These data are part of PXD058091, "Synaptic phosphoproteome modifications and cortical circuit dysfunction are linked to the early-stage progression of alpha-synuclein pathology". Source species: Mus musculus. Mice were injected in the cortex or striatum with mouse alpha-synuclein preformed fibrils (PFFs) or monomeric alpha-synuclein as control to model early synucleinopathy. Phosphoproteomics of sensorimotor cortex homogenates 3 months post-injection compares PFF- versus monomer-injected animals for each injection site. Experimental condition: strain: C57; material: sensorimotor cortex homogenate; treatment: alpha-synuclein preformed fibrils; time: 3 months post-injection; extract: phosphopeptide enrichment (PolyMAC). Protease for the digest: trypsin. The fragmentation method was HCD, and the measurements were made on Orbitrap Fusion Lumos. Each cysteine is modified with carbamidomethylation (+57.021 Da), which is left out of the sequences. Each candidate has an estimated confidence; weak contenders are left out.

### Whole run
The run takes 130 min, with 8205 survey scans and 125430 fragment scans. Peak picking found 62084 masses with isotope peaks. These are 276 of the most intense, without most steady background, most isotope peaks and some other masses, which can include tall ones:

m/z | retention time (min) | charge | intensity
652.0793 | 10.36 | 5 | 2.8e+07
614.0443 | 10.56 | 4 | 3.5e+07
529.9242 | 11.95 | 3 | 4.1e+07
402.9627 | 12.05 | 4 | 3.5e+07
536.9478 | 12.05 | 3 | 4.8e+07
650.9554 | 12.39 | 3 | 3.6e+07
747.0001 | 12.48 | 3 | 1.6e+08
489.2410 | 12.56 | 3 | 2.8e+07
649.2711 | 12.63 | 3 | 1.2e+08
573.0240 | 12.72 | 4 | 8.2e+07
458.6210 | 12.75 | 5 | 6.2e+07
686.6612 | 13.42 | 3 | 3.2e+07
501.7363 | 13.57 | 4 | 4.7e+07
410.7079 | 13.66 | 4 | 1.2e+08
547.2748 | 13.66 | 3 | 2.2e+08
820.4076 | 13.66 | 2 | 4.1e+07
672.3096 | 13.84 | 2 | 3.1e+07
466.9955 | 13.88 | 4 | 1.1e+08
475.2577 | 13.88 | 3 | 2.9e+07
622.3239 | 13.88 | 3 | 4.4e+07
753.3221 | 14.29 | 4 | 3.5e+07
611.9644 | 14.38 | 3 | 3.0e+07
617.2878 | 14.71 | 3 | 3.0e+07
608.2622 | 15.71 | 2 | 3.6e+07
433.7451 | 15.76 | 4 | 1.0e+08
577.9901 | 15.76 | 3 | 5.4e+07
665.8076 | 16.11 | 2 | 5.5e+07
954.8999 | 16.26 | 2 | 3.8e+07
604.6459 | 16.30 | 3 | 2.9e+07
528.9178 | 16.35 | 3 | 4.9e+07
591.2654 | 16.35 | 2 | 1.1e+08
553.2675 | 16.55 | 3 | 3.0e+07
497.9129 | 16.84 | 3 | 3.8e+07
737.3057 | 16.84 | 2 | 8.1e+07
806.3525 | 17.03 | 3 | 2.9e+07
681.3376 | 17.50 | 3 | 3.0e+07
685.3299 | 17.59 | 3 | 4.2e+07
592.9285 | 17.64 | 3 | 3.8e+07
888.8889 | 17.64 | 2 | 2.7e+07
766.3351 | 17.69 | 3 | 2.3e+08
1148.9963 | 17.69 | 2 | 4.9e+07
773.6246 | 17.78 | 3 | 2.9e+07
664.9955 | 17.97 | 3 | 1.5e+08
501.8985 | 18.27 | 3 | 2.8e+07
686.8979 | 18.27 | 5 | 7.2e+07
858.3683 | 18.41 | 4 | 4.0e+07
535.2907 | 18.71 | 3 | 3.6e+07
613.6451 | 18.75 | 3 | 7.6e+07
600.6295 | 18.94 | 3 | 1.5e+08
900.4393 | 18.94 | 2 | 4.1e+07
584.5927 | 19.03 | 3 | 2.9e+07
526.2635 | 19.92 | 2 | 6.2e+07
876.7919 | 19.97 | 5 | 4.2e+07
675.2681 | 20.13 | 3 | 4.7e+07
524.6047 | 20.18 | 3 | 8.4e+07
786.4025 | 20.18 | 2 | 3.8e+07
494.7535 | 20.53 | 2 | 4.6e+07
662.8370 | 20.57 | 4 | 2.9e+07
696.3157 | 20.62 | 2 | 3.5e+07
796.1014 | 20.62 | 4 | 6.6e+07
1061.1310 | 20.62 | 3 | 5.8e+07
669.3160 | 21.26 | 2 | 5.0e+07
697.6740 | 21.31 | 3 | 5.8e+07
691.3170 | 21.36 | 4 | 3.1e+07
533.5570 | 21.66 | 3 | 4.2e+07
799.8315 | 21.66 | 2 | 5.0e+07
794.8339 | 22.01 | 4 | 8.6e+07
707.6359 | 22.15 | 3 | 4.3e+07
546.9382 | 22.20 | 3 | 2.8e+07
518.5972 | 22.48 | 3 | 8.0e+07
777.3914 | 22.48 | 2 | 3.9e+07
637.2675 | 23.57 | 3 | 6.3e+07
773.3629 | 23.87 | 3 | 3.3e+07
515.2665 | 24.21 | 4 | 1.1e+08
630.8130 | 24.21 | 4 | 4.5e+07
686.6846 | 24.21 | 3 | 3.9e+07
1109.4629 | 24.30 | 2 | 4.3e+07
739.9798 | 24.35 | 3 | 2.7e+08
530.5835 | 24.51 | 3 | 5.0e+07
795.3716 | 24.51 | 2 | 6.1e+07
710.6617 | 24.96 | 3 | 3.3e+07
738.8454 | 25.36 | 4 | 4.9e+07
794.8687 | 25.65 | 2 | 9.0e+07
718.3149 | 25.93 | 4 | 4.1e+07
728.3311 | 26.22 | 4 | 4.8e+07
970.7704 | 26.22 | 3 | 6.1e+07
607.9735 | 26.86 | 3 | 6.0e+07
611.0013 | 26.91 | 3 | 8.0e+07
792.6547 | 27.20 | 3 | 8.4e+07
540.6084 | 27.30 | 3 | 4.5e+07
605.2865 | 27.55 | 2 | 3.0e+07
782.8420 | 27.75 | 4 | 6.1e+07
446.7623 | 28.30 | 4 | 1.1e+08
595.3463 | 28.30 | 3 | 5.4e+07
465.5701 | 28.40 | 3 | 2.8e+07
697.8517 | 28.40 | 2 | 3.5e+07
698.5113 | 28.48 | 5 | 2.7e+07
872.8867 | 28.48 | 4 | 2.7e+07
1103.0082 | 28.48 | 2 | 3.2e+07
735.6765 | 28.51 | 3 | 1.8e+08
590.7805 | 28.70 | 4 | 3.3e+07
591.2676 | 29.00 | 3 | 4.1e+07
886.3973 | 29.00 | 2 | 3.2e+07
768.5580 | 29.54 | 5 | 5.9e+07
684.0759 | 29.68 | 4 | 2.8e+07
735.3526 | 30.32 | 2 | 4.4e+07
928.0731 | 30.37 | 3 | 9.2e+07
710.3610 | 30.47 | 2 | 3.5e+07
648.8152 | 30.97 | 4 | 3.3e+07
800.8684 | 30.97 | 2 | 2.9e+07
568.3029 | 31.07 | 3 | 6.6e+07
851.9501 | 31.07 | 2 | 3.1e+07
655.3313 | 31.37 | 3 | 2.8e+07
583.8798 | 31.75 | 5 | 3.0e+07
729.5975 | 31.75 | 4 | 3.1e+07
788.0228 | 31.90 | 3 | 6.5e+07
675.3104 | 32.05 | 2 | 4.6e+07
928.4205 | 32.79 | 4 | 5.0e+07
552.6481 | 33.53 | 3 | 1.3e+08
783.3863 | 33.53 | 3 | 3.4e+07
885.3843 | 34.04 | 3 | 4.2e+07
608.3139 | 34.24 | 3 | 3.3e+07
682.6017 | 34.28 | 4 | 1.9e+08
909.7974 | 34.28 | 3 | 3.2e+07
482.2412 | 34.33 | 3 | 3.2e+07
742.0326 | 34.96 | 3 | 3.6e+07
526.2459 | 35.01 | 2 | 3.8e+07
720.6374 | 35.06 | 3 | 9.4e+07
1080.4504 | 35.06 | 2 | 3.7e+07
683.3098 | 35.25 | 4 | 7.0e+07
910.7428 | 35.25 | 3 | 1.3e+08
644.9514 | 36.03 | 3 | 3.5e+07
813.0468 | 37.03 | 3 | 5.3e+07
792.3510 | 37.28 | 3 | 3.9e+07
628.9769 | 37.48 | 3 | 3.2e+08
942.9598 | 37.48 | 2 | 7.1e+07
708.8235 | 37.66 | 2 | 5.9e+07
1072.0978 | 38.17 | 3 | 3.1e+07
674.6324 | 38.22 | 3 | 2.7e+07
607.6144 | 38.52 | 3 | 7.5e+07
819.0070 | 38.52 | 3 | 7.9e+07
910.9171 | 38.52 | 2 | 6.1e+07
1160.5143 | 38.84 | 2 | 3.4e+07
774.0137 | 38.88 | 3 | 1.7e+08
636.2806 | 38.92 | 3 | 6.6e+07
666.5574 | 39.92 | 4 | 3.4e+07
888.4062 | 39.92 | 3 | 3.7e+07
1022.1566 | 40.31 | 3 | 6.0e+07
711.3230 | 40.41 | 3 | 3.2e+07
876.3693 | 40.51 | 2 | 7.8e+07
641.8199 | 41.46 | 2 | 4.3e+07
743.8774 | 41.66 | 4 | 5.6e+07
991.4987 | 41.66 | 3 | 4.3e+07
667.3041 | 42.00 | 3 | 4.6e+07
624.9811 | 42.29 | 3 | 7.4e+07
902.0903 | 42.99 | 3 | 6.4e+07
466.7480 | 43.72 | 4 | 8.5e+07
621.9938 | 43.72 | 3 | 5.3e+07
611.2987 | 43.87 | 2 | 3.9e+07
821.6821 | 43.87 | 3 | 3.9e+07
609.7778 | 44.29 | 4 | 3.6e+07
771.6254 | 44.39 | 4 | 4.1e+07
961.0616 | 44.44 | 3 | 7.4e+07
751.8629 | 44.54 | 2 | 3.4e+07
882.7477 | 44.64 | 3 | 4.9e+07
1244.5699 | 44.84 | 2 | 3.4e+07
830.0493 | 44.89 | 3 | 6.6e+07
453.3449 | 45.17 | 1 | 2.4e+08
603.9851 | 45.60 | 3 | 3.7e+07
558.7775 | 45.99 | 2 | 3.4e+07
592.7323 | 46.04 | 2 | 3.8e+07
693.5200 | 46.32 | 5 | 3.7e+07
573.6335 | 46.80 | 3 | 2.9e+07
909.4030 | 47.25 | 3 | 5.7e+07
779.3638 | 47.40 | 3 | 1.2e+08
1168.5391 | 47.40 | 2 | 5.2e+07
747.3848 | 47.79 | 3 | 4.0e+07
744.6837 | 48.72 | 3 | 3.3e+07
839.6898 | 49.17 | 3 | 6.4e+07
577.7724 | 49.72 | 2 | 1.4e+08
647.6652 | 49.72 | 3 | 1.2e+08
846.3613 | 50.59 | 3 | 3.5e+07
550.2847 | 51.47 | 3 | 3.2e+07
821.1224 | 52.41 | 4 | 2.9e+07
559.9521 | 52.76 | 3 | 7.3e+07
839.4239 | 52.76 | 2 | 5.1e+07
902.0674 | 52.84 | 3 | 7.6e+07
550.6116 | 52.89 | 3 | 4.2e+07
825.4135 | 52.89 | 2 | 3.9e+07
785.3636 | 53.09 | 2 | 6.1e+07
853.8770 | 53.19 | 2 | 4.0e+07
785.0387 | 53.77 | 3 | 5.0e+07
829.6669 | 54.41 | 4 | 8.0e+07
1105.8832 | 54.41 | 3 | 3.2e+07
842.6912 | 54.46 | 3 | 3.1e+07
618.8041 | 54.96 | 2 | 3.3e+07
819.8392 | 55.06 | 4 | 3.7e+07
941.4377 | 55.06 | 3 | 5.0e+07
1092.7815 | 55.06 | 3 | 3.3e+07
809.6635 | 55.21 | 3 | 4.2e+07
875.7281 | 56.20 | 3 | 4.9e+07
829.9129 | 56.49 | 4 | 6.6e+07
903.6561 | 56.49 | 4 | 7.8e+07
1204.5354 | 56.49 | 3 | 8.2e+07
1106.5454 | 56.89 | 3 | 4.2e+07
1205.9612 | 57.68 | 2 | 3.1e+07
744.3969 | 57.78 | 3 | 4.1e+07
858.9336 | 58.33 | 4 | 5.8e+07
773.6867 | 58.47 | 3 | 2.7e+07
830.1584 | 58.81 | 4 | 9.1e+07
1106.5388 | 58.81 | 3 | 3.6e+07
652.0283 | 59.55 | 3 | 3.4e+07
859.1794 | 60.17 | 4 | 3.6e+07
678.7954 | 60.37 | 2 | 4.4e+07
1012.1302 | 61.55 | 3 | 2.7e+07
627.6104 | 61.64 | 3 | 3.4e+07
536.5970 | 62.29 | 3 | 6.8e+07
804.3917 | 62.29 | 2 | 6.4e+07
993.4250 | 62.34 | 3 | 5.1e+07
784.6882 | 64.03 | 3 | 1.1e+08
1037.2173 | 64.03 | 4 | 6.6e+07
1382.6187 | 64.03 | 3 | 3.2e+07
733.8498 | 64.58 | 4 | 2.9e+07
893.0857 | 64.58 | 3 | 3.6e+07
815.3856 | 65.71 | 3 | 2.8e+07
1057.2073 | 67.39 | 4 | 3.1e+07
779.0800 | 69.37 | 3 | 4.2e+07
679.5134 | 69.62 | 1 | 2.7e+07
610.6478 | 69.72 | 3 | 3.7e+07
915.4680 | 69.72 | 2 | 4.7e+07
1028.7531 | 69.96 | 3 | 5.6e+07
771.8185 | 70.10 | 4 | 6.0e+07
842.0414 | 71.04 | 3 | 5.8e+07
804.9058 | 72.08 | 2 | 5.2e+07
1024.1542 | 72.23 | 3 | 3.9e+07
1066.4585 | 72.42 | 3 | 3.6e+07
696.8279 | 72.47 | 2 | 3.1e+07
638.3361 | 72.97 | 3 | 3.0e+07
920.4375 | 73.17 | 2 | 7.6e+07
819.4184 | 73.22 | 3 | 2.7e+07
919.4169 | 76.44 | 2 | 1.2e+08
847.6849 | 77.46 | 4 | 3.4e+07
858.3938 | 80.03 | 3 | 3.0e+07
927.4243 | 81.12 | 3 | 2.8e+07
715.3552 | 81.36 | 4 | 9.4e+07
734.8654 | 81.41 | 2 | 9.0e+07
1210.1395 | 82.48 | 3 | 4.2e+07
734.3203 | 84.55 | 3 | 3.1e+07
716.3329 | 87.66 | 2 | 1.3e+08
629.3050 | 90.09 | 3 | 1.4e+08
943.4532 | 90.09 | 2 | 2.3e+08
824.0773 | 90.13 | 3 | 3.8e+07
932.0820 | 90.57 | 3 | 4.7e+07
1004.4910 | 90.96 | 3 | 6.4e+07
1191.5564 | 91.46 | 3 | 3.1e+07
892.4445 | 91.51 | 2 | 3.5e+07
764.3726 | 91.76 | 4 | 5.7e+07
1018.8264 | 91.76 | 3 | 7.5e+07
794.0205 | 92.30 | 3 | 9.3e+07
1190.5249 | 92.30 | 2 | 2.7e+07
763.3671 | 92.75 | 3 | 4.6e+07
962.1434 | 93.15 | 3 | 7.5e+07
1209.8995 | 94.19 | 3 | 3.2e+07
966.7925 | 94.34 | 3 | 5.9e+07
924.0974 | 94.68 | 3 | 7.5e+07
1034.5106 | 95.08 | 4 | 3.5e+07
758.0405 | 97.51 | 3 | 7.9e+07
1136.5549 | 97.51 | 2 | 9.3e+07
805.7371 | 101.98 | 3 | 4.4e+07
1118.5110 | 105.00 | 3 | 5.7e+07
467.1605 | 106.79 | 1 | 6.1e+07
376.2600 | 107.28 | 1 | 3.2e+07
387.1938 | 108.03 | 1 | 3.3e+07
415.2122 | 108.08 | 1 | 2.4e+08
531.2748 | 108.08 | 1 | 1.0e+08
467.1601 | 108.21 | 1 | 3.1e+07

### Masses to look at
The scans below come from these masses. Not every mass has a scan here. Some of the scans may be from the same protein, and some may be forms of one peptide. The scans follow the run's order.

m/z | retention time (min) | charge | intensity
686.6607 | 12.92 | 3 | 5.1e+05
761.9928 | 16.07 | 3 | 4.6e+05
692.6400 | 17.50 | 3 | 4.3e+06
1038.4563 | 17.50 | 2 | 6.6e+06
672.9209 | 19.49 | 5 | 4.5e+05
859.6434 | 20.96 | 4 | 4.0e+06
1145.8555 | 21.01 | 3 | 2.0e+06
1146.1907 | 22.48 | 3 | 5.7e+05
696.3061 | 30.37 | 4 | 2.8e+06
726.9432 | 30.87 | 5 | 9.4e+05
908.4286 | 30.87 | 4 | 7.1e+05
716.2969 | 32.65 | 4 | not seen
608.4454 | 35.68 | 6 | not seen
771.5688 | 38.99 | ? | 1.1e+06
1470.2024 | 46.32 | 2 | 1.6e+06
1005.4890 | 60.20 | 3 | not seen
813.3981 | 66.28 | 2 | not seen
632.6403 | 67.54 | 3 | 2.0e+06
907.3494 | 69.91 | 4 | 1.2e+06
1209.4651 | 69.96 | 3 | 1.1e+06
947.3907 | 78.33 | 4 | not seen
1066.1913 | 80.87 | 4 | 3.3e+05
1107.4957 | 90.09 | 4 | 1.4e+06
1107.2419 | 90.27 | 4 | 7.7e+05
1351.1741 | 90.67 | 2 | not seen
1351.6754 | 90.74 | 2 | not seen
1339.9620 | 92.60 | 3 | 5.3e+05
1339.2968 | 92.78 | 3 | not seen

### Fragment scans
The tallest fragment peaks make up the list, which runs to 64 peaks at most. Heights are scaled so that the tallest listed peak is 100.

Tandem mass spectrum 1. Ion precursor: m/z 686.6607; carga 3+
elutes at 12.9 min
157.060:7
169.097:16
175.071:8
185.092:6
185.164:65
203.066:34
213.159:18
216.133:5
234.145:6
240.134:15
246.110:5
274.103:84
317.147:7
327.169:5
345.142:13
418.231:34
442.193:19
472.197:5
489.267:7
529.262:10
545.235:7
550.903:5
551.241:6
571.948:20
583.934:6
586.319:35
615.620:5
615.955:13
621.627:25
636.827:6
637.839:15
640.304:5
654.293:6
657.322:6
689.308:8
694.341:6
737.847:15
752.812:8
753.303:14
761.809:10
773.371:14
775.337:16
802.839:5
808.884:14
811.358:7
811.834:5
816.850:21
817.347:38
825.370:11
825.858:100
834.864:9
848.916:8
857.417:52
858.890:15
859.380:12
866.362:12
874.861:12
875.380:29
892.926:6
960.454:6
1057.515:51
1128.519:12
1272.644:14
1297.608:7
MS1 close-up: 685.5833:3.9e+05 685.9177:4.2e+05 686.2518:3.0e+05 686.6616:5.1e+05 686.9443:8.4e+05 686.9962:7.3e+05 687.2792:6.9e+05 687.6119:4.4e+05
What each peak is: int. AP at 169.097 | a2 at 175.071 | int. PS at 185.092 | b2 at 203.066 | y2-H2O at 216.133 | y2 at 234.145 | int. AAP at 240.134 | a3 at 246.110 | b3 at 274.103 | a4 at 317.147 | int. PAAS at 327.169 | b4 at 345.142 | y4 at 418.231 | b5 at 442.193 | y5 at 489.267 | y11++ at 529.262 | y6 at 586.319 | y13++ at 636.827 | y14++ at 694.341 | y15++ at 737.847 | y16++ at 773.371 | y17++ at 808.884 | y18-NH3++ at 848.916 | y18++ at 857.417 | y19++ at 892.926 | y10 at 960.454 | y11 at 1057.515 | y13 at 1272.644
Sequence: SDAAPAASDSKPSSAEPAPSSK
Assignment confidence: confident, 99%
Other possibilities: -

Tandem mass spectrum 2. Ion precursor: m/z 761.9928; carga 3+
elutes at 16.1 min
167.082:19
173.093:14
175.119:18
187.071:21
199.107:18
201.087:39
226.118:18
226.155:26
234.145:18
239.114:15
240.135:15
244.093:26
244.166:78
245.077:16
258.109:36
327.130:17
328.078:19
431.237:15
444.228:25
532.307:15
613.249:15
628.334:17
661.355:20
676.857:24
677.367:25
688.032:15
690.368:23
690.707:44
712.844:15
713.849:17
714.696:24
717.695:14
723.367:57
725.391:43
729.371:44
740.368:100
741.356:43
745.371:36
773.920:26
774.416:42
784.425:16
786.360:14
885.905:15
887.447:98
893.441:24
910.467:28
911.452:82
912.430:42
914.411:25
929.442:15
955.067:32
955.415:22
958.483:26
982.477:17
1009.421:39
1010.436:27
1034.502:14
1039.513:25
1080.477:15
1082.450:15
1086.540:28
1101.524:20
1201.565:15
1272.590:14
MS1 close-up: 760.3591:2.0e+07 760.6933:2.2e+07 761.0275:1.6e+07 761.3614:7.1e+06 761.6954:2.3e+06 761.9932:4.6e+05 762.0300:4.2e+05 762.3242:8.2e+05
What each peak is: b3 at 258.109 | y8++ at 444.228 | y5 at 532.307 | y6 at 661.355 | y19-H3PO4++ at 885.905 | y8 at 887.447 | y20-H3PO4++ at 929.442 | y9 at 958.483 | y11 at 1086.540 | y12 at 1201.565 | y13 at 1272.590
Sequence: AGEASAES(ph)TGAADGAAPEEGEAKK
Assignment confidence: tentative, 50%
Other possibilities: AGEASAEST(ph)GAADGAAPEEGEAKK (doubtful, 25%); AGEAS(ph)AESTGAADGAAPEEGEAKK (doubtful, 15%)
The fragments leave the site open.

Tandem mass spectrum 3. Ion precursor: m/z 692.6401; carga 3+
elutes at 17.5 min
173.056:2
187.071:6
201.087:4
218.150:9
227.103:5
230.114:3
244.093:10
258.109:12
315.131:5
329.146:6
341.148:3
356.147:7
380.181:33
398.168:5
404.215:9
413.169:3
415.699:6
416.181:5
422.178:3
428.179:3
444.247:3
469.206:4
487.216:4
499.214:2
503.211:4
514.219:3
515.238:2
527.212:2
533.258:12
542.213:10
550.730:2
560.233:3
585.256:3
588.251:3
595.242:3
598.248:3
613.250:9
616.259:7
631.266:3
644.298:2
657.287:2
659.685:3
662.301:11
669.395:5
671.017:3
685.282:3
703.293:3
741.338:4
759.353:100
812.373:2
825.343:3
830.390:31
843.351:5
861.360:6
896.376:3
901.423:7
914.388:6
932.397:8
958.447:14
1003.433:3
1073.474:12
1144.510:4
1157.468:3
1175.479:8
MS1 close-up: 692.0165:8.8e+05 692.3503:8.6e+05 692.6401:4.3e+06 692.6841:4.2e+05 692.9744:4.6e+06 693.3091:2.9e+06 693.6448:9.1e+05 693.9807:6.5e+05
What each peak is: int. DG at 173.056 | int. GE at 187.071 | int. EA at 201.087 | y2 at 218.150 | int. PE at 227.103 | a3 at 230.114 | int. ADG at 244.093 | b3 at 258.109 | int. GAAD at 315.131 | b4 at 329.146 | int. PEE at 356.147 | y7++ at 380.181 | b5-H2O at 398.168 | y4 at 404.215 | int. PEEG at 413.169 | y8++ at 415.699 | b5 at 416.181 | b6-H2O at 469.206 | b6 at 487.216 | y5 at 533.258 | int. PEEGE at 542.213 | b7-H2O at 598.248 | int. PEEGEA at 613.250 | b7 at 616.259 | y6 at 662.301 | b8-H2O at 685.282 | b8 at 703.293 | y7-H2O at 741.338 | y7 at 759.353 | y8-H2O at 812.373 | y8 at 830.390 | b10-H2O at 843.351 | b10 at 861.360 | y9 at 901.423 | b11-H2O at 914.388 | b11 at 932.397 | y10 at 958.447 | b12 at 1003.433 | y11 at 1073.474 | y12 at 1144.510 | b14-H2O at 1157.468 | b14 at 1175.479
Sequence: AGEASAESTGAADGAAPEEGEAK
Assignment confidence: confident, 99%
Other possibilities: -

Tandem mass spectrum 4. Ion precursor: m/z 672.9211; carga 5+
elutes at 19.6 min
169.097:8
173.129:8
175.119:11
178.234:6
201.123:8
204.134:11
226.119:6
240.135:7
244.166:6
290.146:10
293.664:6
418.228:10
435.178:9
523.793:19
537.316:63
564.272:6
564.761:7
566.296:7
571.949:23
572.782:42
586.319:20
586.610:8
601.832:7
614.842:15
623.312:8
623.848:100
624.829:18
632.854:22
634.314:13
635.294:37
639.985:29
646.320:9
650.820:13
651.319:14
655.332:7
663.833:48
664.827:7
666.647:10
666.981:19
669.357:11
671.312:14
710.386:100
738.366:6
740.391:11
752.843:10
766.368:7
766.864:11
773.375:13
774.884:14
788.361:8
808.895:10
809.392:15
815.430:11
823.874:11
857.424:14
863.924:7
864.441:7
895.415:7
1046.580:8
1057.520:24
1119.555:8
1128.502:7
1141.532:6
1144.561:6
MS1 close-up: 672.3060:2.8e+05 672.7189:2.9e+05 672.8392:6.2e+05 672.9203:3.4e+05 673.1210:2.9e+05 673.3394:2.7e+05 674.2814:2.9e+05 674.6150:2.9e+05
What each peak is: y6++ at 293.664 | y4 at 418.228 | y18+++ at 571.949 | y6 at 586.319 | b7 at 669.357 | b8 at 740.391 | b15++ at 752.843 | y16++ at 773.375 | b17-H3PO4++ at 774.884 | b16++ at 788.361 | y17++ at 808.895 | y17++ isotope at 809.392 | b17++ at 823.874 | y18++ at 857.424 | y11 at 1057.520
Sequence: KTEAPAAAGPEAKS(ph)DAAPAASDSKPSSAEPAPSSK picked at isotope +1
Assignment confidence: fairly confident, 85%
Other possibilities: -

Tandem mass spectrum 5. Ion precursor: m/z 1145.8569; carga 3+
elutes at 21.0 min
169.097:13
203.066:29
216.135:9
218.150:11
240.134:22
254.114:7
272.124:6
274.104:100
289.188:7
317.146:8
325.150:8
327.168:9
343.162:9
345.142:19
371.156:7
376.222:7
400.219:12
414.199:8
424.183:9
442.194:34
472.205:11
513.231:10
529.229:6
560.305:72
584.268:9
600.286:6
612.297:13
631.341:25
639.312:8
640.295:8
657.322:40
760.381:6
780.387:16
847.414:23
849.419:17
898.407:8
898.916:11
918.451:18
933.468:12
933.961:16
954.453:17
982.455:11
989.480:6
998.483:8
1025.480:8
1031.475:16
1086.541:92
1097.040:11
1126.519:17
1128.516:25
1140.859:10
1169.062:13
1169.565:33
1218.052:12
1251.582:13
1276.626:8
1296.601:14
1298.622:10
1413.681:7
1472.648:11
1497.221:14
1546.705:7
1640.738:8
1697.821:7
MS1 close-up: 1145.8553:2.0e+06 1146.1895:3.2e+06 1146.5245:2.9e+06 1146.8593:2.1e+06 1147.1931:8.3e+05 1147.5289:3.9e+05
Against scan 1, this peptide measures about 1377.59 Da heavier. Shared peaks include that scan's b2, b3, b4 and b5. Shifted by that mass, divided by the ion's charge: scan 1's y11++ to 1218.052 (y25++ here).
What each peak is: int. AP at 169.097 | b2 at 203.066 | int. SK at 216.135 | y2 at 218.150 | int. AAP at 240.134 | int. PSS-H2O at 254.114 | int. PSS at 272.124 | b3 at 274.104 | y3 at 289.188 | a4 at 317.146 | int. PAAS at 327.168 | int. PSSA at 343.162 | b4 at 345.142 | y4 at 376.222 | int. SKPS at 400.219 | a5 at 414.199 | b5-H2O at 424.183 | b5 at 442.194 | int. PSSAE at 472.205 | b6 at 513.231 | y6 at 560.305 | b7 at 584.268 | y7 at 631.341 | y8 at 760.381 | y9 at 847.414 | y18-H3PO4++ at 849.419 | y18++ at 898.407 | y18++ isotope at 898.916 | y10 at 918.451 | y20-H3PO4++ at 933.468 | y20++ at 982.455 | y12 at 1086.541 | b24-H3PO4++ at 1126.519 | y25-H3PO4++ at 1169.062 | y25-H3PO4++ isotope at 1169.565 | y25++ at 1218.052 | y27-H3PO4++ at 1276.626 | y14-H3PO4 at 1298.622 | b16 at 1472.648 | y32-H3PO4++ at 1497.221 | b18 at 1640.738 | y18-H3PO4 at 1697.821
Sequence: SDAAPAASDSKPSSAEPAPSSKET(ph)PAASEAPSSAAK
Assignment confidence: fairly confident, 90%
Other possibilities: -

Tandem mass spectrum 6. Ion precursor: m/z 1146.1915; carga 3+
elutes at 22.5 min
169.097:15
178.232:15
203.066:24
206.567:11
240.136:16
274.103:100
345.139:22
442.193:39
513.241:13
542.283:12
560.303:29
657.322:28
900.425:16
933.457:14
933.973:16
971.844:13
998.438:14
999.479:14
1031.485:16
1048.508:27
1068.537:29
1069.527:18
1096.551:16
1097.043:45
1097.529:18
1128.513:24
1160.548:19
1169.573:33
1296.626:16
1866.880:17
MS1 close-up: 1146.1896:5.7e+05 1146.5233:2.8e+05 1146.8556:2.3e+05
What each peak is: int. AP at 169.097 | b2 at 203.066 | int. AAP at 240.136 | b3 at 274.103 | b4 at 345.139 | b5 at 442.193 | y6 at 560.303 | y20-H3PO4++ at 933.457 | y12-H3PO4 at 1068.537 | y13-H3PO4 at 1169.573
Sequence: SDAAPAASDSKPSSAEPAPSSKETPAAS(ph)EAPSSAAK picked at isotope +1
Assignment confidence: tentative, 60%
Other possibilities: SDAAPAASDSKPSSAEPAPSSKETPAASEAPSS(ph)AAK picked at isotope +1 (doubtful, 10%); SDAAPAASDSKPSSAEPAPSSKETPAASEAPS(ph)SAAK picked at isotope +1 (doubtful, 10%); SDAAPAASDSKPSSAEPAPSSKET(ph)PAASEAPSSAAK picked at isotope +1 (doubtful, 5%)
The fragments leave the site open.

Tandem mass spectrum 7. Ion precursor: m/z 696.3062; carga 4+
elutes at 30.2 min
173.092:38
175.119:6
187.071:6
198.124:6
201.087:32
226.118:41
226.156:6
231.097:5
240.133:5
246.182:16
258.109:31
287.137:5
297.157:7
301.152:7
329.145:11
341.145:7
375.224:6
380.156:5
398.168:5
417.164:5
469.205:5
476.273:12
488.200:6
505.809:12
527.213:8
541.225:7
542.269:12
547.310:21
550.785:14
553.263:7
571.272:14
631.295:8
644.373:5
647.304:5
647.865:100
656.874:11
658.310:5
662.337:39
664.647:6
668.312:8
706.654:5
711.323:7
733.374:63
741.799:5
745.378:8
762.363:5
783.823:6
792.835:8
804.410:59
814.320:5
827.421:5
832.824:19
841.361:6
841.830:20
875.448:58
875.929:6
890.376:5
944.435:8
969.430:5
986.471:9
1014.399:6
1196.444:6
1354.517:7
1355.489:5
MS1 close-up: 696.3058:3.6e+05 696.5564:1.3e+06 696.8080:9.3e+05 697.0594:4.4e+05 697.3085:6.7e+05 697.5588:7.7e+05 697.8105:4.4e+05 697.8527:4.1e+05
What each peak is: a2 at 173.092 | int. EG at 187.071 | int. PQ-CO at 198.124 | b2 at 201.087 | int. PQ at 226.118 | int. PK at 226.156 | int. TE at 231.097 | y2 at 246.182 | b3 at 258.109 | int. GAGT at 287.137 | int. PQA at 297.157 | a4 at 301.152 | b4 at 329.145 | y3 at 375.224 | int. GTEE at 417.164 | b6-H2O at 469.205 | y4 at 476.273 | y11-NH3++ at 542.269 | y5 at 547.310 | y11++ at 550.785 | int. PKESE at 571.272 | y6 at 662.337 | y7 at 733.374 | b16-H3PO4++ at 792.835 | y8 at 804.410 | b16-H2O++ at 832.824 | b17-H3PO4++ at 841.361 | b16++ at 841.830 | y9 at 875.448 | y10-NH3 at 986.471 | b11-H3PO4 at 1014.399
Sequence: AEGAGTEEEGT(ph)PKESEPQAAADATEVK
Assignment confidence: leaning, 65%
Other possibilities: AEGAGT(ph)EEEGTPKESEPQAAADATEVK (doubtful, 20%); AEGAGTEEEGTPKES(ph)EPQAAADATEVK (doubtful, 15%)
The fragments leave the site open.

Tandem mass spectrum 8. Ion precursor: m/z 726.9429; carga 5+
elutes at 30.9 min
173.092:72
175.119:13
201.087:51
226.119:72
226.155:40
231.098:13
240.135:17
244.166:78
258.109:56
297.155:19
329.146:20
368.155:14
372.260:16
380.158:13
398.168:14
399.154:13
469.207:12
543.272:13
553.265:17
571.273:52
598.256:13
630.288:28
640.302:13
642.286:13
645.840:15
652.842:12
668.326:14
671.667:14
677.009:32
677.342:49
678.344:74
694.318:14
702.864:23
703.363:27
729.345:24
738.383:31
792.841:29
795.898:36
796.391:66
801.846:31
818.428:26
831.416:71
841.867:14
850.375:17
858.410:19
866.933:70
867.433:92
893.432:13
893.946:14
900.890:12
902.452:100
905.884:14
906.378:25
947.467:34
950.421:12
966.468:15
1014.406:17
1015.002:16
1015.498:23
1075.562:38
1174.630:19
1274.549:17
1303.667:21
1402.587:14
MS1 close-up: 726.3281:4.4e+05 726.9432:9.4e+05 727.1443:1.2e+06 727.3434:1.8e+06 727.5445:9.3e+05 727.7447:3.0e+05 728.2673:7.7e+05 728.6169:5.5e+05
What each peak is: a2 at 173.092 | b2 at 201.087 | int. PQ at 226.119 | y2-H2O at 226.155 | int. TE at 231.098 | y2 at 244.166 | b3 at 258.109 | int. PQA at 297.155 | b4 at 329.146 | b5-H2O at 368.155 | y3 at 372.260 | b6-H2O at 469.207 | int. PKESE at 571.273 | int. PKESEP at 668.326 | y19+++ at 677.009 | y19+++ isotope at 677.342 | y12++ at 702.864 | y12++ isotope at 703.363 | y13++ at 738.383 | b16-H2O++ at 792.841 | y14++ at 795.898 | b16++ at 801.846 | y7 at 818.428 | y15++ at 831.416 | b17++ at 850.375 | y16++ at 866.933 | y16++ isotope at 867.433 | y17-NH3++ at 893.946 | y17++ at 902.452 | b18-NH3++ at 905.884 | b18-NH3++ isotope at 906.378 | y8 at 947.467 | b11-H2O at 1014.406 | y19++ at 1015.002 | y19++ isotope at 1015.498 | y9 at 1075.562 | y10 at 1174.630 | y11 at 1303.667
Sequence: AEGAGTEEEGTPKESEPQAAADATEVKESTEEKPK
Assignment confidence: confident, 99%
Other possibilities: -

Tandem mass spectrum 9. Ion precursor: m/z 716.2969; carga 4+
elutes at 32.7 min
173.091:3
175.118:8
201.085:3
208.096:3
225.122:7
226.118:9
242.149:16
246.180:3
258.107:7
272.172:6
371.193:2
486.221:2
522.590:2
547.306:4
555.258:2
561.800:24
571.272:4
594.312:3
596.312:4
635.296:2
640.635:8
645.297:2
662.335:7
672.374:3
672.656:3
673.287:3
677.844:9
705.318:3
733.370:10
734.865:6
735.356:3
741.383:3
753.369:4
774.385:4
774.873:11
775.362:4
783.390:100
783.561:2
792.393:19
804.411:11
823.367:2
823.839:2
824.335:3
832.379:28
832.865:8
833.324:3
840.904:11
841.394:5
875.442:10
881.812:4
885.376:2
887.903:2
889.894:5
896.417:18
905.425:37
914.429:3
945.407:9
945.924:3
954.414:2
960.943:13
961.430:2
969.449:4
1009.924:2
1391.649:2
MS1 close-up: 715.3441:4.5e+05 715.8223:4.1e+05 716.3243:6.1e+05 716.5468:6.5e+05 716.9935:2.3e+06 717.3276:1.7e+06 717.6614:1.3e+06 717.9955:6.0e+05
What each peak is: a2 at 173.091 | b2 at 201.085 | y2 at 246.180 | b3 at 258.107 | y5 at 547.306 | y6-NH3 at 645.297 | y6 at 662.335 | y7 at 733.370 | y8 at 804.411 | y9 at 875.442 | b16++ at 881.812 | y18-H3PO4++ at 945.924
Sequence: AEGAGTEEEGT(ph)PKES(ph)EPQAAADATEVK
Assignment confidence: fairly confident, 85%
Other possibilities: -

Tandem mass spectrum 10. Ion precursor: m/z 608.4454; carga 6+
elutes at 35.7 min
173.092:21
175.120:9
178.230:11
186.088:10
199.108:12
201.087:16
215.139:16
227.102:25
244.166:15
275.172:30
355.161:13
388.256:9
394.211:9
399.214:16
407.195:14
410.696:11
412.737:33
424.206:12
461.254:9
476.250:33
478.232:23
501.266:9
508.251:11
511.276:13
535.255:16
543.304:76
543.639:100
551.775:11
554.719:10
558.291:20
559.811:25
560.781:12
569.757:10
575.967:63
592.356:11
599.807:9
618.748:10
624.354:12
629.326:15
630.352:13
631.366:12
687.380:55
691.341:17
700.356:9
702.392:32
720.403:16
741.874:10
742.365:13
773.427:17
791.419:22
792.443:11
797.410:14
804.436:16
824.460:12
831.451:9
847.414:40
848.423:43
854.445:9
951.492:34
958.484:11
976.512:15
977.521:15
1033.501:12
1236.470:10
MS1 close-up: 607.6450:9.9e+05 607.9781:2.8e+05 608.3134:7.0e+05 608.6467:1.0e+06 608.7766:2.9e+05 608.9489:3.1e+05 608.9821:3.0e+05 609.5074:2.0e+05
What each peak is: a2 at 173.092 | b2 at 201.087 | y2 at 244.166 | y9++ at 399.214 | y11++ at 476.250 | y5 at 501.266 | y6 at 558.291 | y7 at 629.326 | y8 at 700.356 | y9 at 797.410 | y10 at 854.445 | y11 at 951.492
Sequence: AEPEKS(ph)EGAAEEQPEPAPAPEQEAAAPGPAAGGEAPK
Assignment confidence: fairly confident, 90%
Other possibilities: -
Looks chimeric with: EIVHIQAGQCGNQIGAK (3+), giving y3 at 275.172 | y4 at 388.256 | y7 at 687.380 | b6 at 720.403 | y8 at 847.414

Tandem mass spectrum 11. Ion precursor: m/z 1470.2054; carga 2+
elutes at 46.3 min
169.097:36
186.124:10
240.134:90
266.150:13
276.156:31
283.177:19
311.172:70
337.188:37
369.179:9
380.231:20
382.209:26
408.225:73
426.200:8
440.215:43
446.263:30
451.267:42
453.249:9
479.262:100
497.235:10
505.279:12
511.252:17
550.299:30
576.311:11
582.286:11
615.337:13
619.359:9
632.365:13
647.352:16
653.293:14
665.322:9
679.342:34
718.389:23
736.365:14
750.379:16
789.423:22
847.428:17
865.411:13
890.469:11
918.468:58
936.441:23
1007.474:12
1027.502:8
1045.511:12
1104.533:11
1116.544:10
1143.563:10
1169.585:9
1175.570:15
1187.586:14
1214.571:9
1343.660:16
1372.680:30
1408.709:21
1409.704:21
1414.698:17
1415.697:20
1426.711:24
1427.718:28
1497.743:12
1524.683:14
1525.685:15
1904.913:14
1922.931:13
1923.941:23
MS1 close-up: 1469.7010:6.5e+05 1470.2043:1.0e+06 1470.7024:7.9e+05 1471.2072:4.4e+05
What each peak is: b2 at 169.097 | b3 at 240.134 | int. PAP at 266.150 | y2 at 276.156 | int. APAA at 311.172 | b4 at 337.188 | int. AAEP at 369.179 | a5 at 380.231 | int. PAAAA at 382.209 | b5 at 408.225 | int. AEPQ at 426.200 | int. PAAAE at 440.215 | y4 at 446.263 | a6 at 451.267 | b6 at 479.262 | int. PQAEA at 497.235 | int. PAPAAP at 505.279 | b7 at 576.311 | y6-NH3 at 615.337 | a8 at 619.359 | y6 at 632.365 | b8 at 647.352 | b9 at 718.389 | b10 at 789.423 | a11 at 890.469 | b11 at 918.468 | y10-H3PO4 at 1045.511 | y12-H3PO4 at 1187.586 | b15 at 1343.660 | b16 at 1414.698 | b16 isotope at 1415.697 | y15-H3PO4 at 1426.711 | y15-H3PO4 isotope at 1427.718 | y16-H3PO4 at 1497.743 | y15 at 1524.683 | y15 isotope at 1525.685 | y20-H3PO4 at 1922.931 | y20-H3PO4 isotope at 1923.941
Sequence: APAPAAPAAAEPQAEAPAAAASS(ph)EQSVAVKE picked at isotope +1
Assignment confidence: tentative, 60%
Other possibilities: APAPAAPAAAEPQAEAPAAAAS(ph)SEQSVAVKE picked at isotope +1 (doubtful, 30%); APAPAAPAAAEPQAEAPAAAASSEQS(ph)VAVKE picked at isotope +1 (doubtful, 10%)
The fragments leave the site open.

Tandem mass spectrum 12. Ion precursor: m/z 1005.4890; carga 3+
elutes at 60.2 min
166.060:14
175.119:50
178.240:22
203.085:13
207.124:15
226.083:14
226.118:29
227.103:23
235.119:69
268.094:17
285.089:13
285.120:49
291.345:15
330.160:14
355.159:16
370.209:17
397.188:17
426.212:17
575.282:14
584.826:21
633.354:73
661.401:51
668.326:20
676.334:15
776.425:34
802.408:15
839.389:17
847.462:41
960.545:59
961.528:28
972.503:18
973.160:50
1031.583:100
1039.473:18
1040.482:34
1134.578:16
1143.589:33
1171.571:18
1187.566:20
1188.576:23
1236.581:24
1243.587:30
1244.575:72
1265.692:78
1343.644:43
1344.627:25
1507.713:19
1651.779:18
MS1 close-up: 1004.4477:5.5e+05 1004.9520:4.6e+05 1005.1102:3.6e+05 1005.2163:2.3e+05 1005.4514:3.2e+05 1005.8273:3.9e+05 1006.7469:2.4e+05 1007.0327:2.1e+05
What each peak is: y1 at 175.119 | int. PH-CO at 207.124 | int. PH at 235.119 | b3-H3PO4 at 285.120 | y11++ at 584.826 | y12++ at 633.354 | y6 at 661.401 | y7 at 776.425 | y8 at 847.462 | y9 at 960.545 | y10 at 1031.583 | y23-NH3++ at 1134.578 | y12 at 1265.692 | b17-H3PO4 at 1651.779
Sequence: S(ph)QSLPHSATVTLSGTSDPHALADSALSKR
Assignment confidence: tentative, 60%
Other possibilities: SQS(ph)LPHSATVTLSGTSDPHALADSALSKR (doubtful, 10%); SQSLPHS(ph)ATVTLSGTSDPHALADSALSKR (doubtful, 5%)
The fragments leave the site open.

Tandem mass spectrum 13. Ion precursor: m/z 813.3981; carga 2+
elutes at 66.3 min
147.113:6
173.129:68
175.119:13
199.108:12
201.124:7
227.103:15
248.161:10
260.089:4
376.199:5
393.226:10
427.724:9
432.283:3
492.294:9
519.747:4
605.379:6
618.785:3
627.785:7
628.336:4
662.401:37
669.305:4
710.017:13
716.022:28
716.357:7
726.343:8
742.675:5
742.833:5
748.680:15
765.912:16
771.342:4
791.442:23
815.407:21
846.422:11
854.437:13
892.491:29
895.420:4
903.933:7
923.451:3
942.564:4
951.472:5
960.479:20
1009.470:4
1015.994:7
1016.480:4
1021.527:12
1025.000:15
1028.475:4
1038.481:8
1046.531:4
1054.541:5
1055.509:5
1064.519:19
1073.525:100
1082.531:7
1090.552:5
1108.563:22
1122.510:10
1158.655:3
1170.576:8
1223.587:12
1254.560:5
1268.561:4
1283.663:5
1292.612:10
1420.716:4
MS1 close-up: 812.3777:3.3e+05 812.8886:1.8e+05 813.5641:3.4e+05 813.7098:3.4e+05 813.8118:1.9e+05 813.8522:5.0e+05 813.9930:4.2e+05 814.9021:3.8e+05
What each peak is: -
Sequence: none found

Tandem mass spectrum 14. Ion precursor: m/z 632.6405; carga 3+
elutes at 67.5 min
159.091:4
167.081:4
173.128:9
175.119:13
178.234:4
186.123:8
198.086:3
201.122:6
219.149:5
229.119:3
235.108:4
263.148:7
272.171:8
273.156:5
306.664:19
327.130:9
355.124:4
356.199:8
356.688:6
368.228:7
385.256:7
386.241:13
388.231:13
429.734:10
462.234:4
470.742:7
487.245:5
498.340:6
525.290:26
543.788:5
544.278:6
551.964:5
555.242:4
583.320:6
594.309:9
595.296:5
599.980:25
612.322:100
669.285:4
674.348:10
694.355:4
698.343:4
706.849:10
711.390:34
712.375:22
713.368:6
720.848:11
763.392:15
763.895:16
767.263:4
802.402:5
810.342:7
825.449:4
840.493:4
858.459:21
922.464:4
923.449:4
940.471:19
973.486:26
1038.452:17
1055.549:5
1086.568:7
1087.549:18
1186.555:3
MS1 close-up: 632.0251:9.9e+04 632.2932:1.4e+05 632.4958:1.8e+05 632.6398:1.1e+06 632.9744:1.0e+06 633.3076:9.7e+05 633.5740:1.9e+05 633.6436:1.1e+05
What each peak is: y1 at 175.119 | int. GK at 186.123 | int. LD-CO at 201.122 | int. LD at 229.119 | y4++ at 263.148 | b3 at 273.156 | y5++ at 306.664 | y6++ at 356.199 | b7-H3PO4++ at 356.688 | b4-H2O at 368.228 | b4 at 386.241 | y3 at 388.231 | y7++ at 429.734 | b9-H3PO4++ at 470.742 | y8++ at 487.245 | y4 at 525.290 | y9++ at 543.788 | b10-H3PO4++ at 544.278 | b6-H3PO4 at 583.320 | y5-H2O at 594.309 | y5-NH3 at 595.296 | precursor-H3PO4+++ at 599.980 | y5 at 612.322 | y12-H3PO4++ at 706.849 | y6 at 711.390 | y13-H3PO4++ at 763.392 | y13-H3PO4++ isotope at 763.895 | b7 at 810.342 | b8-H3PO4 at 825.449 | y7 at 858.459 | b9-H3PO4 at 940.471 | y8 at 973.486 | b9 at 1038.452 | y9 at 1086.568 | b10-H3PO4 at 1087.549
Sequence: SGKLS(ph)QELDFVSHNVR
Assignment confidence: confident, 99%
Other possibilities: -

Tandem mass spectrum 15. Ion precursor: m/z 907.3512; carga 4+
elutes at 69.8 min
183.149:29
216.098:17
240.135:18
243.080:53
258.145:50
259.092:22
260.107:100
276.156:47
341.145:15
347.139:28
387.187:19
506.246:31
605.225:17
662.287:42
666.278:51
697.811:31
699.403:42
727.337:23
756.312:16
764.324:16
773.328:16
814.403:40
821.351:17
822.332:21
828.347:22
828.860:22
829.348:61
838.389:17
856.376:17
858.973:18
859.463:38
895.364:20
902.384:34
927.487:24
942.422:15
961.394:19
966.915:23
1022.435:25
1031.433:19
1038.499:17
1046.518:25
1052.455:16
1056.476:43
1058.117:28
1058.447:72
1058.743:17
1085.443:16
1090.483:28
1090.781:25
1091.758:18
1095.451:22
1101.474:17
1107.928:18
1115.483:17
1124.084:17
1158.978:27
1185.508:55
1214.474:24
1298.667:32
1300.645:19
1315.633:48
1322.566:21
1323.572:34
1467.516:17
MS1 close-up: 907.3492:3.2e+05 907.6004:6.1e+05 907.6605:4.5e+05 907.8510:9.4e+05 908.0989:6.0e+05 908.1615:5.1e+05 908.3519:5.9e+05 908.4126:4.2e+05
What each peak is: b2-NH3 at 243.080 | y2-H2O at 258.145 | b2 at 260.107 | y2 at 276.156 | b3 at 347.139 | y3-H2O at 387.187 | y4 at 506.246 | y5 at 666.278 | y13++ at 828.347 | y6 at 829.348 | y7 at 942.422 | y8 at 1056.476 | y17++ at 1095.451 | b10-H3PO4 at 1115.483 | y9 at 1185.508 | y10 at 1322.566 | y10 isotope at 1323.572
Sequence: MQSIARDS(ph)DEGS(ph)EEEFFDAHENLYCTEEK
Assignment confidence: fairly confident, 85%
Other possibilities: -

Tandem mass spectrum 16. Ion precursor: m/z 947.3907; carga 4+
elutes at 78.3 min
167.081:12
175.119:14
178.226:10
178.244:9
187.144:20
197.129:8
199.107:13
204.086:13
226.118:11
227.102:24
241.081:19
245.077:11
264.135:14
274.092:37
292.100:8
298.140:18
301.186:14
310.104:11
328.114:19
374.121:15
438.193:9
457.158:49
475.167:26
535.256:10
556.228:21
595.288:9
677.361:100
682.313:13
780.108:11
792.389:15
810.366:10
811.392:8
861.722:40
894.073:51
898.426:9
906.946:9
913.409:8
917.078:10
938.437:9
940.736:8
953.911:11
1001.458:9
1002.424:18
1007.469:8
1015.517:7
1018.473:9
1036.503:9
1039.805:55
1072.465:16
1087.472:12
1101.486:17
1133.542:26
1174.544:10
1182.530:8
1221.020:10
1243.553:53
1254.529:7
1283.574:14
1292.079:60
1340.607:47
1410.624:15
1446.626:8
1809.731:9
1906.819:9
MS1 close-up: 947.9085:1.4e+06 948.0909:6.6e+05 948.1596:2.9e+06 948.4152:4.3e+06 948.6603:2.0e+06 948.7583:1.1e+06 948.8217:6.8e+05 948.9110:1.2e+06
What each peak is: y1 at 175.119 | y3++ at 226.118 | y5++ at 298.140 | y5 at 595.288 | y6 at 682.313 | y7 at 810.366 | y8 at 938.437 | b9-NH3 at 1087.472 | y9 at 1101.486
Sequence: WNSNDLMDKMES(ph)PEPEESQDEIYQQSGSEFR picked at isotope +1
Assignment confidence: doubtful, 35%
Other possibilities: WNS(ph)NDLMDKMESPEPEESQDEIYQQSGSEFR picked at isotope +1 (doubtful, 15%)
The fragments leave the site open.

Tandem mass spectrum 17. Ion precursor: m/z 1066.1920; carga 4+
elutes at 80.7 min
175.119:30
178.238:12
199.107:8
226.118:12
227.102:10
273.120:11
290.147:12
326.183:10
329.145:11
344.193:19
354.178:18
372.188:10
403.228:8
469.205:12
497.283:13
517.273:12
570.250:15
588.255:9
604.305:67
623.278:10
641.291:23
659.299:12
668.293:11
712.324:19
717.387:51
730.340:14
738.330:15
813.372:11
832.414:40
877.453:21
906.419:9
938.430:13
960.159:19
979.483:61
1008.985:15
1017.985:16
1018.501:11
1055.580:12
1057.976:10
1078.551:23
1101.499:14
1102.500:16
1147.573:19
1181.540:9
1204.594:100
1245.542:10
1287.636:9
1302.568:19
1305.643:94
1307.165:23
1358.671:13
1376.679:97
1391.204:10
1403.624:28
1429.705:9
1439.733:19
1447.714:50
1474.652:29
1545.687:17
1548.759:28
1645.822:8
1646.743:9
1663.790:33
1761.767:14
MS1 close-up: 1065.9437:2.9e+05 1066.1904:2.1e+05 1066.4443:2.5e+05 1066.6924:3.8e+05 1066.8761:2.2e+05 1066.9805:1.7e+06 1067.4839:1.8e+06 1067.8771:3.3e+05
What each peak is: -
Sequence: not identified

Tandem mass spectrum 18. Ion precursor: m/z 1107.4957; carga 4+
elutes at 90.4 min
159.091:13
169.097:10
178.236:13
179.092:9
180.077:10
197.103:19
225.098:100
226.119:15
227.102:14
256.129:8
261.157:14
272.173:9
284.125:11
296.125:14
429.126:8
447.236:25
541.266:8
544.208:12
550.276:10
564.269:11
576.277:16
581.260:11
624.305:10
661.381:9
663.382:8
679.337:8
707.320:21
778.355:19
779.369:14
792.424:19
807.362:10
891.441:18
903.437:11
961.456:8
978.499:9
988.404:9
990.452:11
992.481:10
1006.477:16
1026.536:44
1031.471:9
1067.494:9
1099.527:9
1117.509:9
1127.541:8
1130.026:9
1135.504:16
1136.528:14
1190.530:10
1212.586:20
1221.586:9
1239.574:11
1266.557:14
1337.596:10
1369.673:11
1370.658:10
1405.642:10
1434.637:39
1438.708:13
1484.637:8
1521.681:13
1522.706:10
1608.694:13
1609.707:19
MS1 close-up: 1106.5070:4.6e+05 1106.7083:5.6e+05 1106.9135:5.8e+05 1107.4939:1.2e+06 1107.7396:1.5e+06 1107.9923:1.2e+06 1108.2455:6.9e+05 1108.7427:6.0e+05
What each peak is: imm. W at 159.091 | int. PA at 169.097 | a2 at 197.103 | b2 at 225.098 | int. PE at 227.102 | int. TGP at 256.129 | y3 at 261.157 | int. PGE at 284.125 | y4 at 447.236 | int. PAMED at 544.208 | b12++ at 564.269 | y5 at 576.277 | y6 at 707.320 | y7 at 778.355 | b8 at 779.369 | y8 at 891.441 | b11 at 990.452 | y9 at 1006.477 | a12 at 1099.527 | y10-H2O at 1117.509 | b12 at 1127.541 | y10 at 1135.504 | y11 at 1266.557 | y12 at 1337.596 | b14 at 1405.642 | y13 at 1434.637 | y14 at 1521.681 | y15 at 1608.694 | y15 isotope at 1609.707
Sequence: HSPGEITGPGGHFMTSDSS(ph)LTKSPESLSSPAMEDLAMEWGGK picked at isotope +1
Assignment confidence: fairly confident, 90%
Other possibilities: -

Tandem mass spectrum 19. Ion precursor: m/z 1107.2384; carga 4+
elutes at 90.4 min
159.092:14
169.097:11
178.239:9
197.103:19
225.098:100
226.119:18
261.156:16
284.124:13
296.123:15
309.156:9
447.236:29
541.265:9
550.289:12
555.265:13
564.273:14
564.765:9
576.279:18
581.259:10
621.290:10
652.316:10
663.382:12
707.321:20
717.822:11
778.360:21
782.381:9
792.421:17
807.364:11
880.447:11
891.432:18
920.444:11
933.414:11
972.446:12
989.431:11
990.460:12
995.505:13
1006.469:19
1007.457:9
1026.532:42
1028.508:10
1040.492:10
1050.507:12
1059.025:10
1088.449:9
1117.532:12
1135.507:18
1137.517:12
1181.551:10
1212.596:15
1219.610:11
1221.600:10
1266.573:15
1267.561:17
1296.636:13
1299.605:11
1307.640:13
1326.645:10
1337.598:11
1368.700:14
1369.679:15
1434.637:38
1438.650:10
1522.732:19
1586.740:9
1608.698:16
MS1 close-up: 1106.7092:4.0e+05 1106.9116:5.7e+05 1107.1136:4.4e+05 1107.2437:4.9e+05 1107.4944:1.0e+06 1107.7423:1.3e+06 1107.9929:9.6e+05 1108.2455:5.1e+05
What each peak is: imm. W at 159.092 | int. PA at 169.097 | a2 at 197.103 | b2 at 225.098 | y3 at 261.156 | int. PGE at 284.124 | y4 at 447.236 | b12-H2O++ at 555.265 | b12++ at 564.273 | y5 at 576.279 | b6 at 621.290 | y6 at 707.321 | y13++ at 717.822 | y7 at 778.360 | y8 at 891.432 | b11-H2O at 972.446 | y9-NH3 at 989.431 | b11 at 990.460 | y9 at 1006.469 | y10 at 1135.507 | y11 at 1266.573 | y12 at 1337.598 | y13 at 1434.637 | y15 at 1608.698
Sequence: HSPGEITGPGGHFMT(ph)SDSSLTKSPESLSSPAMEDLAMEWGGK
Assignment confidence: fairly confident, 90%
Other possibilities: -

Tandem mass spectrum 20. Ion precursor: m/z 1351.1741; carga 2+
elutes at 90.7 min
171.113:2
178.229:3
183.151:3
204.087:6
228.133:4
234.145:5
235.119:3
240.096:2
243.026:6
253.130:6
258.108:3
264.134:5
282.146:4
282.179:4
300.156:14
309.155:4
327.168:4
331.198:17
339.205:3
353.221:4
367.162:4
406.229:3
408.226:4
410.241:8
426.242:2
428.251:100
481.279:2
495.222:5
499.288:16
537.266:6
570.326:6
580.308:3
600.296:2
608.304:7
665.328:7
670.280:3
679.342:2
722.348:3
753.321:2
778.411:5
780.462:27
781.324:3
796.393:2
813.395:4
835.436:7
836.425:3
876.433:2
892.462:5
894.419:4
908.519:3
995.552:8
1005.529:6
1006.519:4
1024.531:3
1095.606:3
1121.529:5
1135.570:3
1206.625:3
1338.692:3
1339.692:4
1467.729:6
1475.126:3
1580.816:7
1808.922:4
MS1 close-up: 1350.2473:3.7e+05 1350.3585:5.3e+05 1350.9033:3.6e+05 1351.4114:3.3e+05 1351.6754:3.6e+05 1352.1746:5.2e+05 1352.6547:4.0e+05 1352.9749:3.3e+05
What each peak is: b2 at 171.113 | int. LN at 228.133 | y2 at 234.145 | int. EQ-H2O at 240.096 | int. EQ at 258.108 | int. PPS-H2O at 264.134 | int. PPS at 282.146 | b4-H3PO4 at 327.168 | y3 at 331.198 | int. QPL at 339.205 | int. PLAA at 353.221 | y4-H2O at 410.241 | y4 at 428.251 | y5-H2O at 481.279 | y5 at 499.288 | y6 at 570.326 | y8 at 780.462 | y9 at 908.519 | y10 at 995.552 | b10 at 1121.529 | y13 at 1338.692 | y13 isotope at 1339.692 | y14 at 1467.729 | y15 at 1580.816
Sequence: VASS(ph)VEQLNIIEDEVSQPLAAPPSK
Assignment confidence: tentative, 60%
Other possibilities: VAS(ph)SVEQLNIIEDEVSQPLAAPPSK (doubtful, 35%)
The fragments leave the site open.

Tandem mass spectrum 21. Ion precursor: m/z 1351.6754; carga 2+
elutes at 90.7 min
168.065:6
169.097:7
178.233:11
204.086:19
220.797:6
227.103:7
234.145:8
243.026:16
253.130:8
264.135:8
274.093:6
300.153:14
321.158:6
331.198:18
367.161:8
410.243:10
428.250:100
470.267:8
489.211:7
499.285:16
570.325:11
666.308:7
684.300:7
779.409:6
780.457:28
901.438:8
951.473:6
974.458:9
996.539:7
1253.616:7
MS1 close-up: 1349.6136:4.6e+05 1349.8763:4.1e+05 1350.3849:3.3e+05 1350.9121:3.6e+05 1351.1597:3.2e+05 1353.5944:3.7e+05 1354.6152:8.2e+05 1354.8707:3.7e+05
What each peak is: int. AP at 169.097 | y2 at 234.145 | y3 at 331.198 | y4-H2O at 410.243 | y4 at 428.250 | y5 at 499.285 | y6 at 570.325 | y8 at 780.457
Sequence: VASSVEQLNIIEDEVS(ph)QPLAAPPSK picked at isotope +1
Assignment confidence: leaning, 65%
Other possibilities: VASS(ph)VEQLNIIEDEVSQPLAAPPSK picked at isotope +1 (doubtful, 10%); VAS(ph)SVEQLNIIEDEVSQPLAAPPSK picked at isotope +1 (doubtful, 10%)
The fragments leave the site open.

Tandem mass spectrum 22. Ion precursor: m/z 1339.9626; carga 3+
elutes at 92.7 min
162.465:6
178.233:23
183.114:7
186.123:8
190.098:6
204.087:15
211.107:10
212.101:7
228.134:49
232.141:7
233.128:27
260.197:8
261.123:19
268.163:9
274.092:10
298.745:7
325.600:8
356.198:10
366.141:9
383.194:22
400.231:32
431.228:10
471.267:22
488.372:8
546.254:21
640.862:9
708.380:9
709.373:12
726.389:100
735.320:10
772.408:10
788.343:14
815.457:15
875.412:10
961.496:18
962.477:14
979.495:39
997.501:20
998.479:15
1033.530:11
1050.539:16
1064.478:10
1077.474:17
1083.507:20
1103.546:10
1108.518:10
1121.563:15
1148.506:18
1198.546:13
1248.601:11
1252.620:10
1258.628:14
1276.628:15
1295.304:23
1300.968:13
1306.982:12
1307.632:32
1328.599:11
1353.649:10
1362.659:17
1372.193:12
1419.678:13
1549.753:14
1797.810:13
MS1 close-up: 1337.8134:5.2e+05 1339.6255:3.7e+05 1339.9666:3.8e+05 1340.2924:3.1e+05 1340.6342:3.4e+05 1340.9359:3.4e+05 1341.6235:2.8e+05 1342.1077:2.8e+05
What each peak is: y2 at 232.141 | a2 at 233.128 | b2 at 261.123 | int. PLG at 268.163 | b3-H2O at 356.198 | int. PLGD at 383.194 | y4 at 400.231 | b4 at 431.228 | y5 at 471.267 | b5 at 546.254 | y8-H2O at 708.380 | y8-NH3 at 709.373 | y8 at 726.389 | b18-H2O++ at 962.477 | y11-H3PO4 at 979.495 | y12-H3PO4 at 1050.539 | b10 at 1064.478 | y11 at 1077.474 | y13-H3PO4 at 1121.563 | y12 at 1148.506 | b12 at 1248.601 | y14-H3PO4 at 1258.628
Sequence: YPLGDGCSTLLADVLQTHNTVFQEHAAPSS(ph)PGTAPAGR picked at isotope +2
Assignment confidence: leaning, 80%
Other possibilities: YPLGDGCSTLLADVLQTHNTVFQEHAAPS(ph)SPGTAPAGR picked at isotope +2 (doubtful, 5%)
The fragments leave the site open.

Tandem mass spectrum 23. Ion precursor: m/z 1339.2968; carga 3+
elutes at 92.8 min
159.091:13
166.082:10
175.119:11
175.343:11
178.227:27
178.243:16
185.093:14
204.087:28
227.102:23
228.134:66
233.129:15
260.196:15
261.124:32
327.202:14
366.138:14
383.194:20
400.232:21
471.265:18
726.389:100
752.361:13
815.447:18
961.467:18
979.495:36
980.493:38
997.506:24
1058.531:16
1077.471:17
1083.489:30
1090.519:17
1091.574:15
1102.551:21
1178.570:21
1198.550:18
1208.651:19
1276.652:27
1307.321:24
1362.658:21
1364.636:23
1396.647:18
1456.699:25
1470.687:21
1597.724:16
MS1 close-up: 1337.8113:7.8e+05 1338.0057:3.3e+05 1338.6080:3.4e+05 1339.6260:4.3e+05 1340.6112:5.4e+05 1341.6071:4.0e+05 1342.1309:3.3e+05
What each peak is: y1 at 175.119 | a2 at 233.129 | b2 at 261.124 | int. PLGD at 383.194 | y4 at 400.232 | y5 at 471.265 | y8 at 726.389 | y11-H3PO4 at 979.495 | y11-H3PO4 isotope at 980.493 | y11 at 1077.471
Sequence: YPLGDGCSTLLADVLQTHNTVFQEHAAPSS(ph)PGTAPAGR
Assignment confidence: tentative, 50%
Other possibilities: YPLGDGCSTLLADVLQTHNTVFQEHAAPS(ph)SPGTAPAGR (doubtful, 10%)
The fragments leave the site open.

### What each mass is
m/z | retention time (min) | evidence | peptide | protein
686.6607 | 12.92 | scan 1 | SDAAPAASDSKPSSAEPAPSSK | Basp1
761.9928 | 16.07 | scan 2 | AGEASAES(ph)TGAADGAAPEEGEAKK (site uncertain) | Basp1
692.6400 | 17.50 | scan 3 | AGEASAESTGAADGAAPEEGEAK | Basp1
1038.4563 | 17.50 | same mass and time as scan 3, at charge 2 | AGEASAESTGAADGAAPEEGEAK | Basp1
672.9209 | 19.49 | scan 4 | KTEAPAAAGPEAKS(ph)DAAPAASDSKPSSAEPAPSSK picked at isotope +1 | Basp1
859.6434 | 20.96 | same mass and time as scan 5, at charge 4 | SDAAPAASDSKPSSAEPAPSSKET(ph)PAASEAPSSAAK | Basp1
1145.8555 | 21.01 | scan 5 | SDAAPAASDSKPSSAEPAPSSKET(ph)PAASEAPSSAAK | Basp1
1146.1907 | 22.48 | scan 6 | SDAAPAASDSKPSSAEPAPSSKETPAAS(ph)EAPSSAAK picked at isotope +1 (site uncertain) | Basp1
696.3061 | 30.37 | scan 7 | AEGAGTEEEGT(ph)PKESEPQAAADATEVK (site uncertain) | Basp1
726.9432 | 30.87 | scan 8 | AEGAGTEEEGTPKESEPQAAADATEVKESTEEKPK | Basp1
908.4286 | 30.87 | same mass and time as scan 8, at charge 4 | AEGAGTEEEGTPKESEPQAAADATEVKESTEEKPK | Basp1
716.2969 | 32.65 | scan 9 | AEGAGTEEEGT(ph)PKES(ph)EPQAAADATEVK | Basp1
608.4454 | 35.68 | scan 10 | AEPEKS(ph)EGAAEEQPEPAPAPEQEAAAPGPAAGGEAPK | Basp1
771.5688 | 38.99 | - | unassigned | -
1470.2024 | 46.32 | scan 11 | APAPAAPAAAEPQAEAPAAAASS(ph)EQSVAVKE picked at isotope +1 (site uncertain) | Basp1
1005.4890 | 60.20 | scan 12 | S(ph)QSLPHSATVTLSGTSDPHALADSALSKR (uncertain) | Tbc1d22a, if the peptide is right
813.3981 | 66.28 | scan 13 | unassigned | -
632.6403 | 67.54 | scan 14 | SGKLS(ph)QELDFVSHNVR | Nucb1
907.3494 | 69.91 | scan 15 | MQSIARDS(ph)DEGS(ph)EEEFFDAHENLYCTEEK | Pitpnm2
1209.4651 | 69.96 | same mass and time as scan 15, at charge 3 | MQSIARDS(ph)DEGS(ph)EEEFFDAHENLYCTEEK | Pitpnm2
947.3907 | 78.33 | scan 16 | WNSNDLMDKMES(ph)PEPEESQDEIYQQSGSEFR picked at isotope +1 (only a guess) | Pitpnm2, if the peptide is right
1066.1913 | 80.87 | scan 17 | unassigned | -
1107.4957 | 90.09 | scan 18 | HSPGEITGPGGHFMTSDSS(ph)LTKSPESLSSPAMEDLAMEWGGK picked at isotope +1 | -
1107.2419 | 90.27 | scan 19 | HSPGEITGPGGHFMT(ph)SDSSLTKSPESLSSPAMEDLAMEWGGK | -
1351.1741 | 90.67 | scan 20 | VASS(ph)VEQLNIIEDEVSQPLAAPPSK (site uncertain) | Pitpnm2
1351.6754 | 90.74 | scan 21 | VASSVEQLNIIEDEVS(ph)QPLAAPPSK picked at isotope +1 (site uncertain) | Pitpnm2
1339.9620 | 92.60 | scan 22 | YPLGDGCSTLLADVLQTHNTVFQEHAAPSS(ph)PGTAPAGR picked at isotope +2 (site uncertain) | Pitpnm2
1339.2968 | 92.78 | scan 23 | YPLGDGCSTLLADVLQTHNTVFQEHAAPSS(ph)PGTAPAGR (uncertain) | Pitpnm2, if the peptide is right

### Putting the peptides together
- Scans 1, 2, 3, 4, 5, 6, 7, 8, 9, 10 and 11: 9 peptides of Brain acid soluble protein 1 (Basp1, Q91XV3). These scans cover residues 26-60 and 87-226 of its 226 residues.
- Scans 15, 20, 21 and 22: 3 peptides of Membrane-associated phosphatidylinositol transfer protein 2 (Pitpnm2, Q6ZPQ6). These scans cover residues 327-355, 394-418 and 777-814 of its 1335 residues. Scans 16 and 23 may belong here too.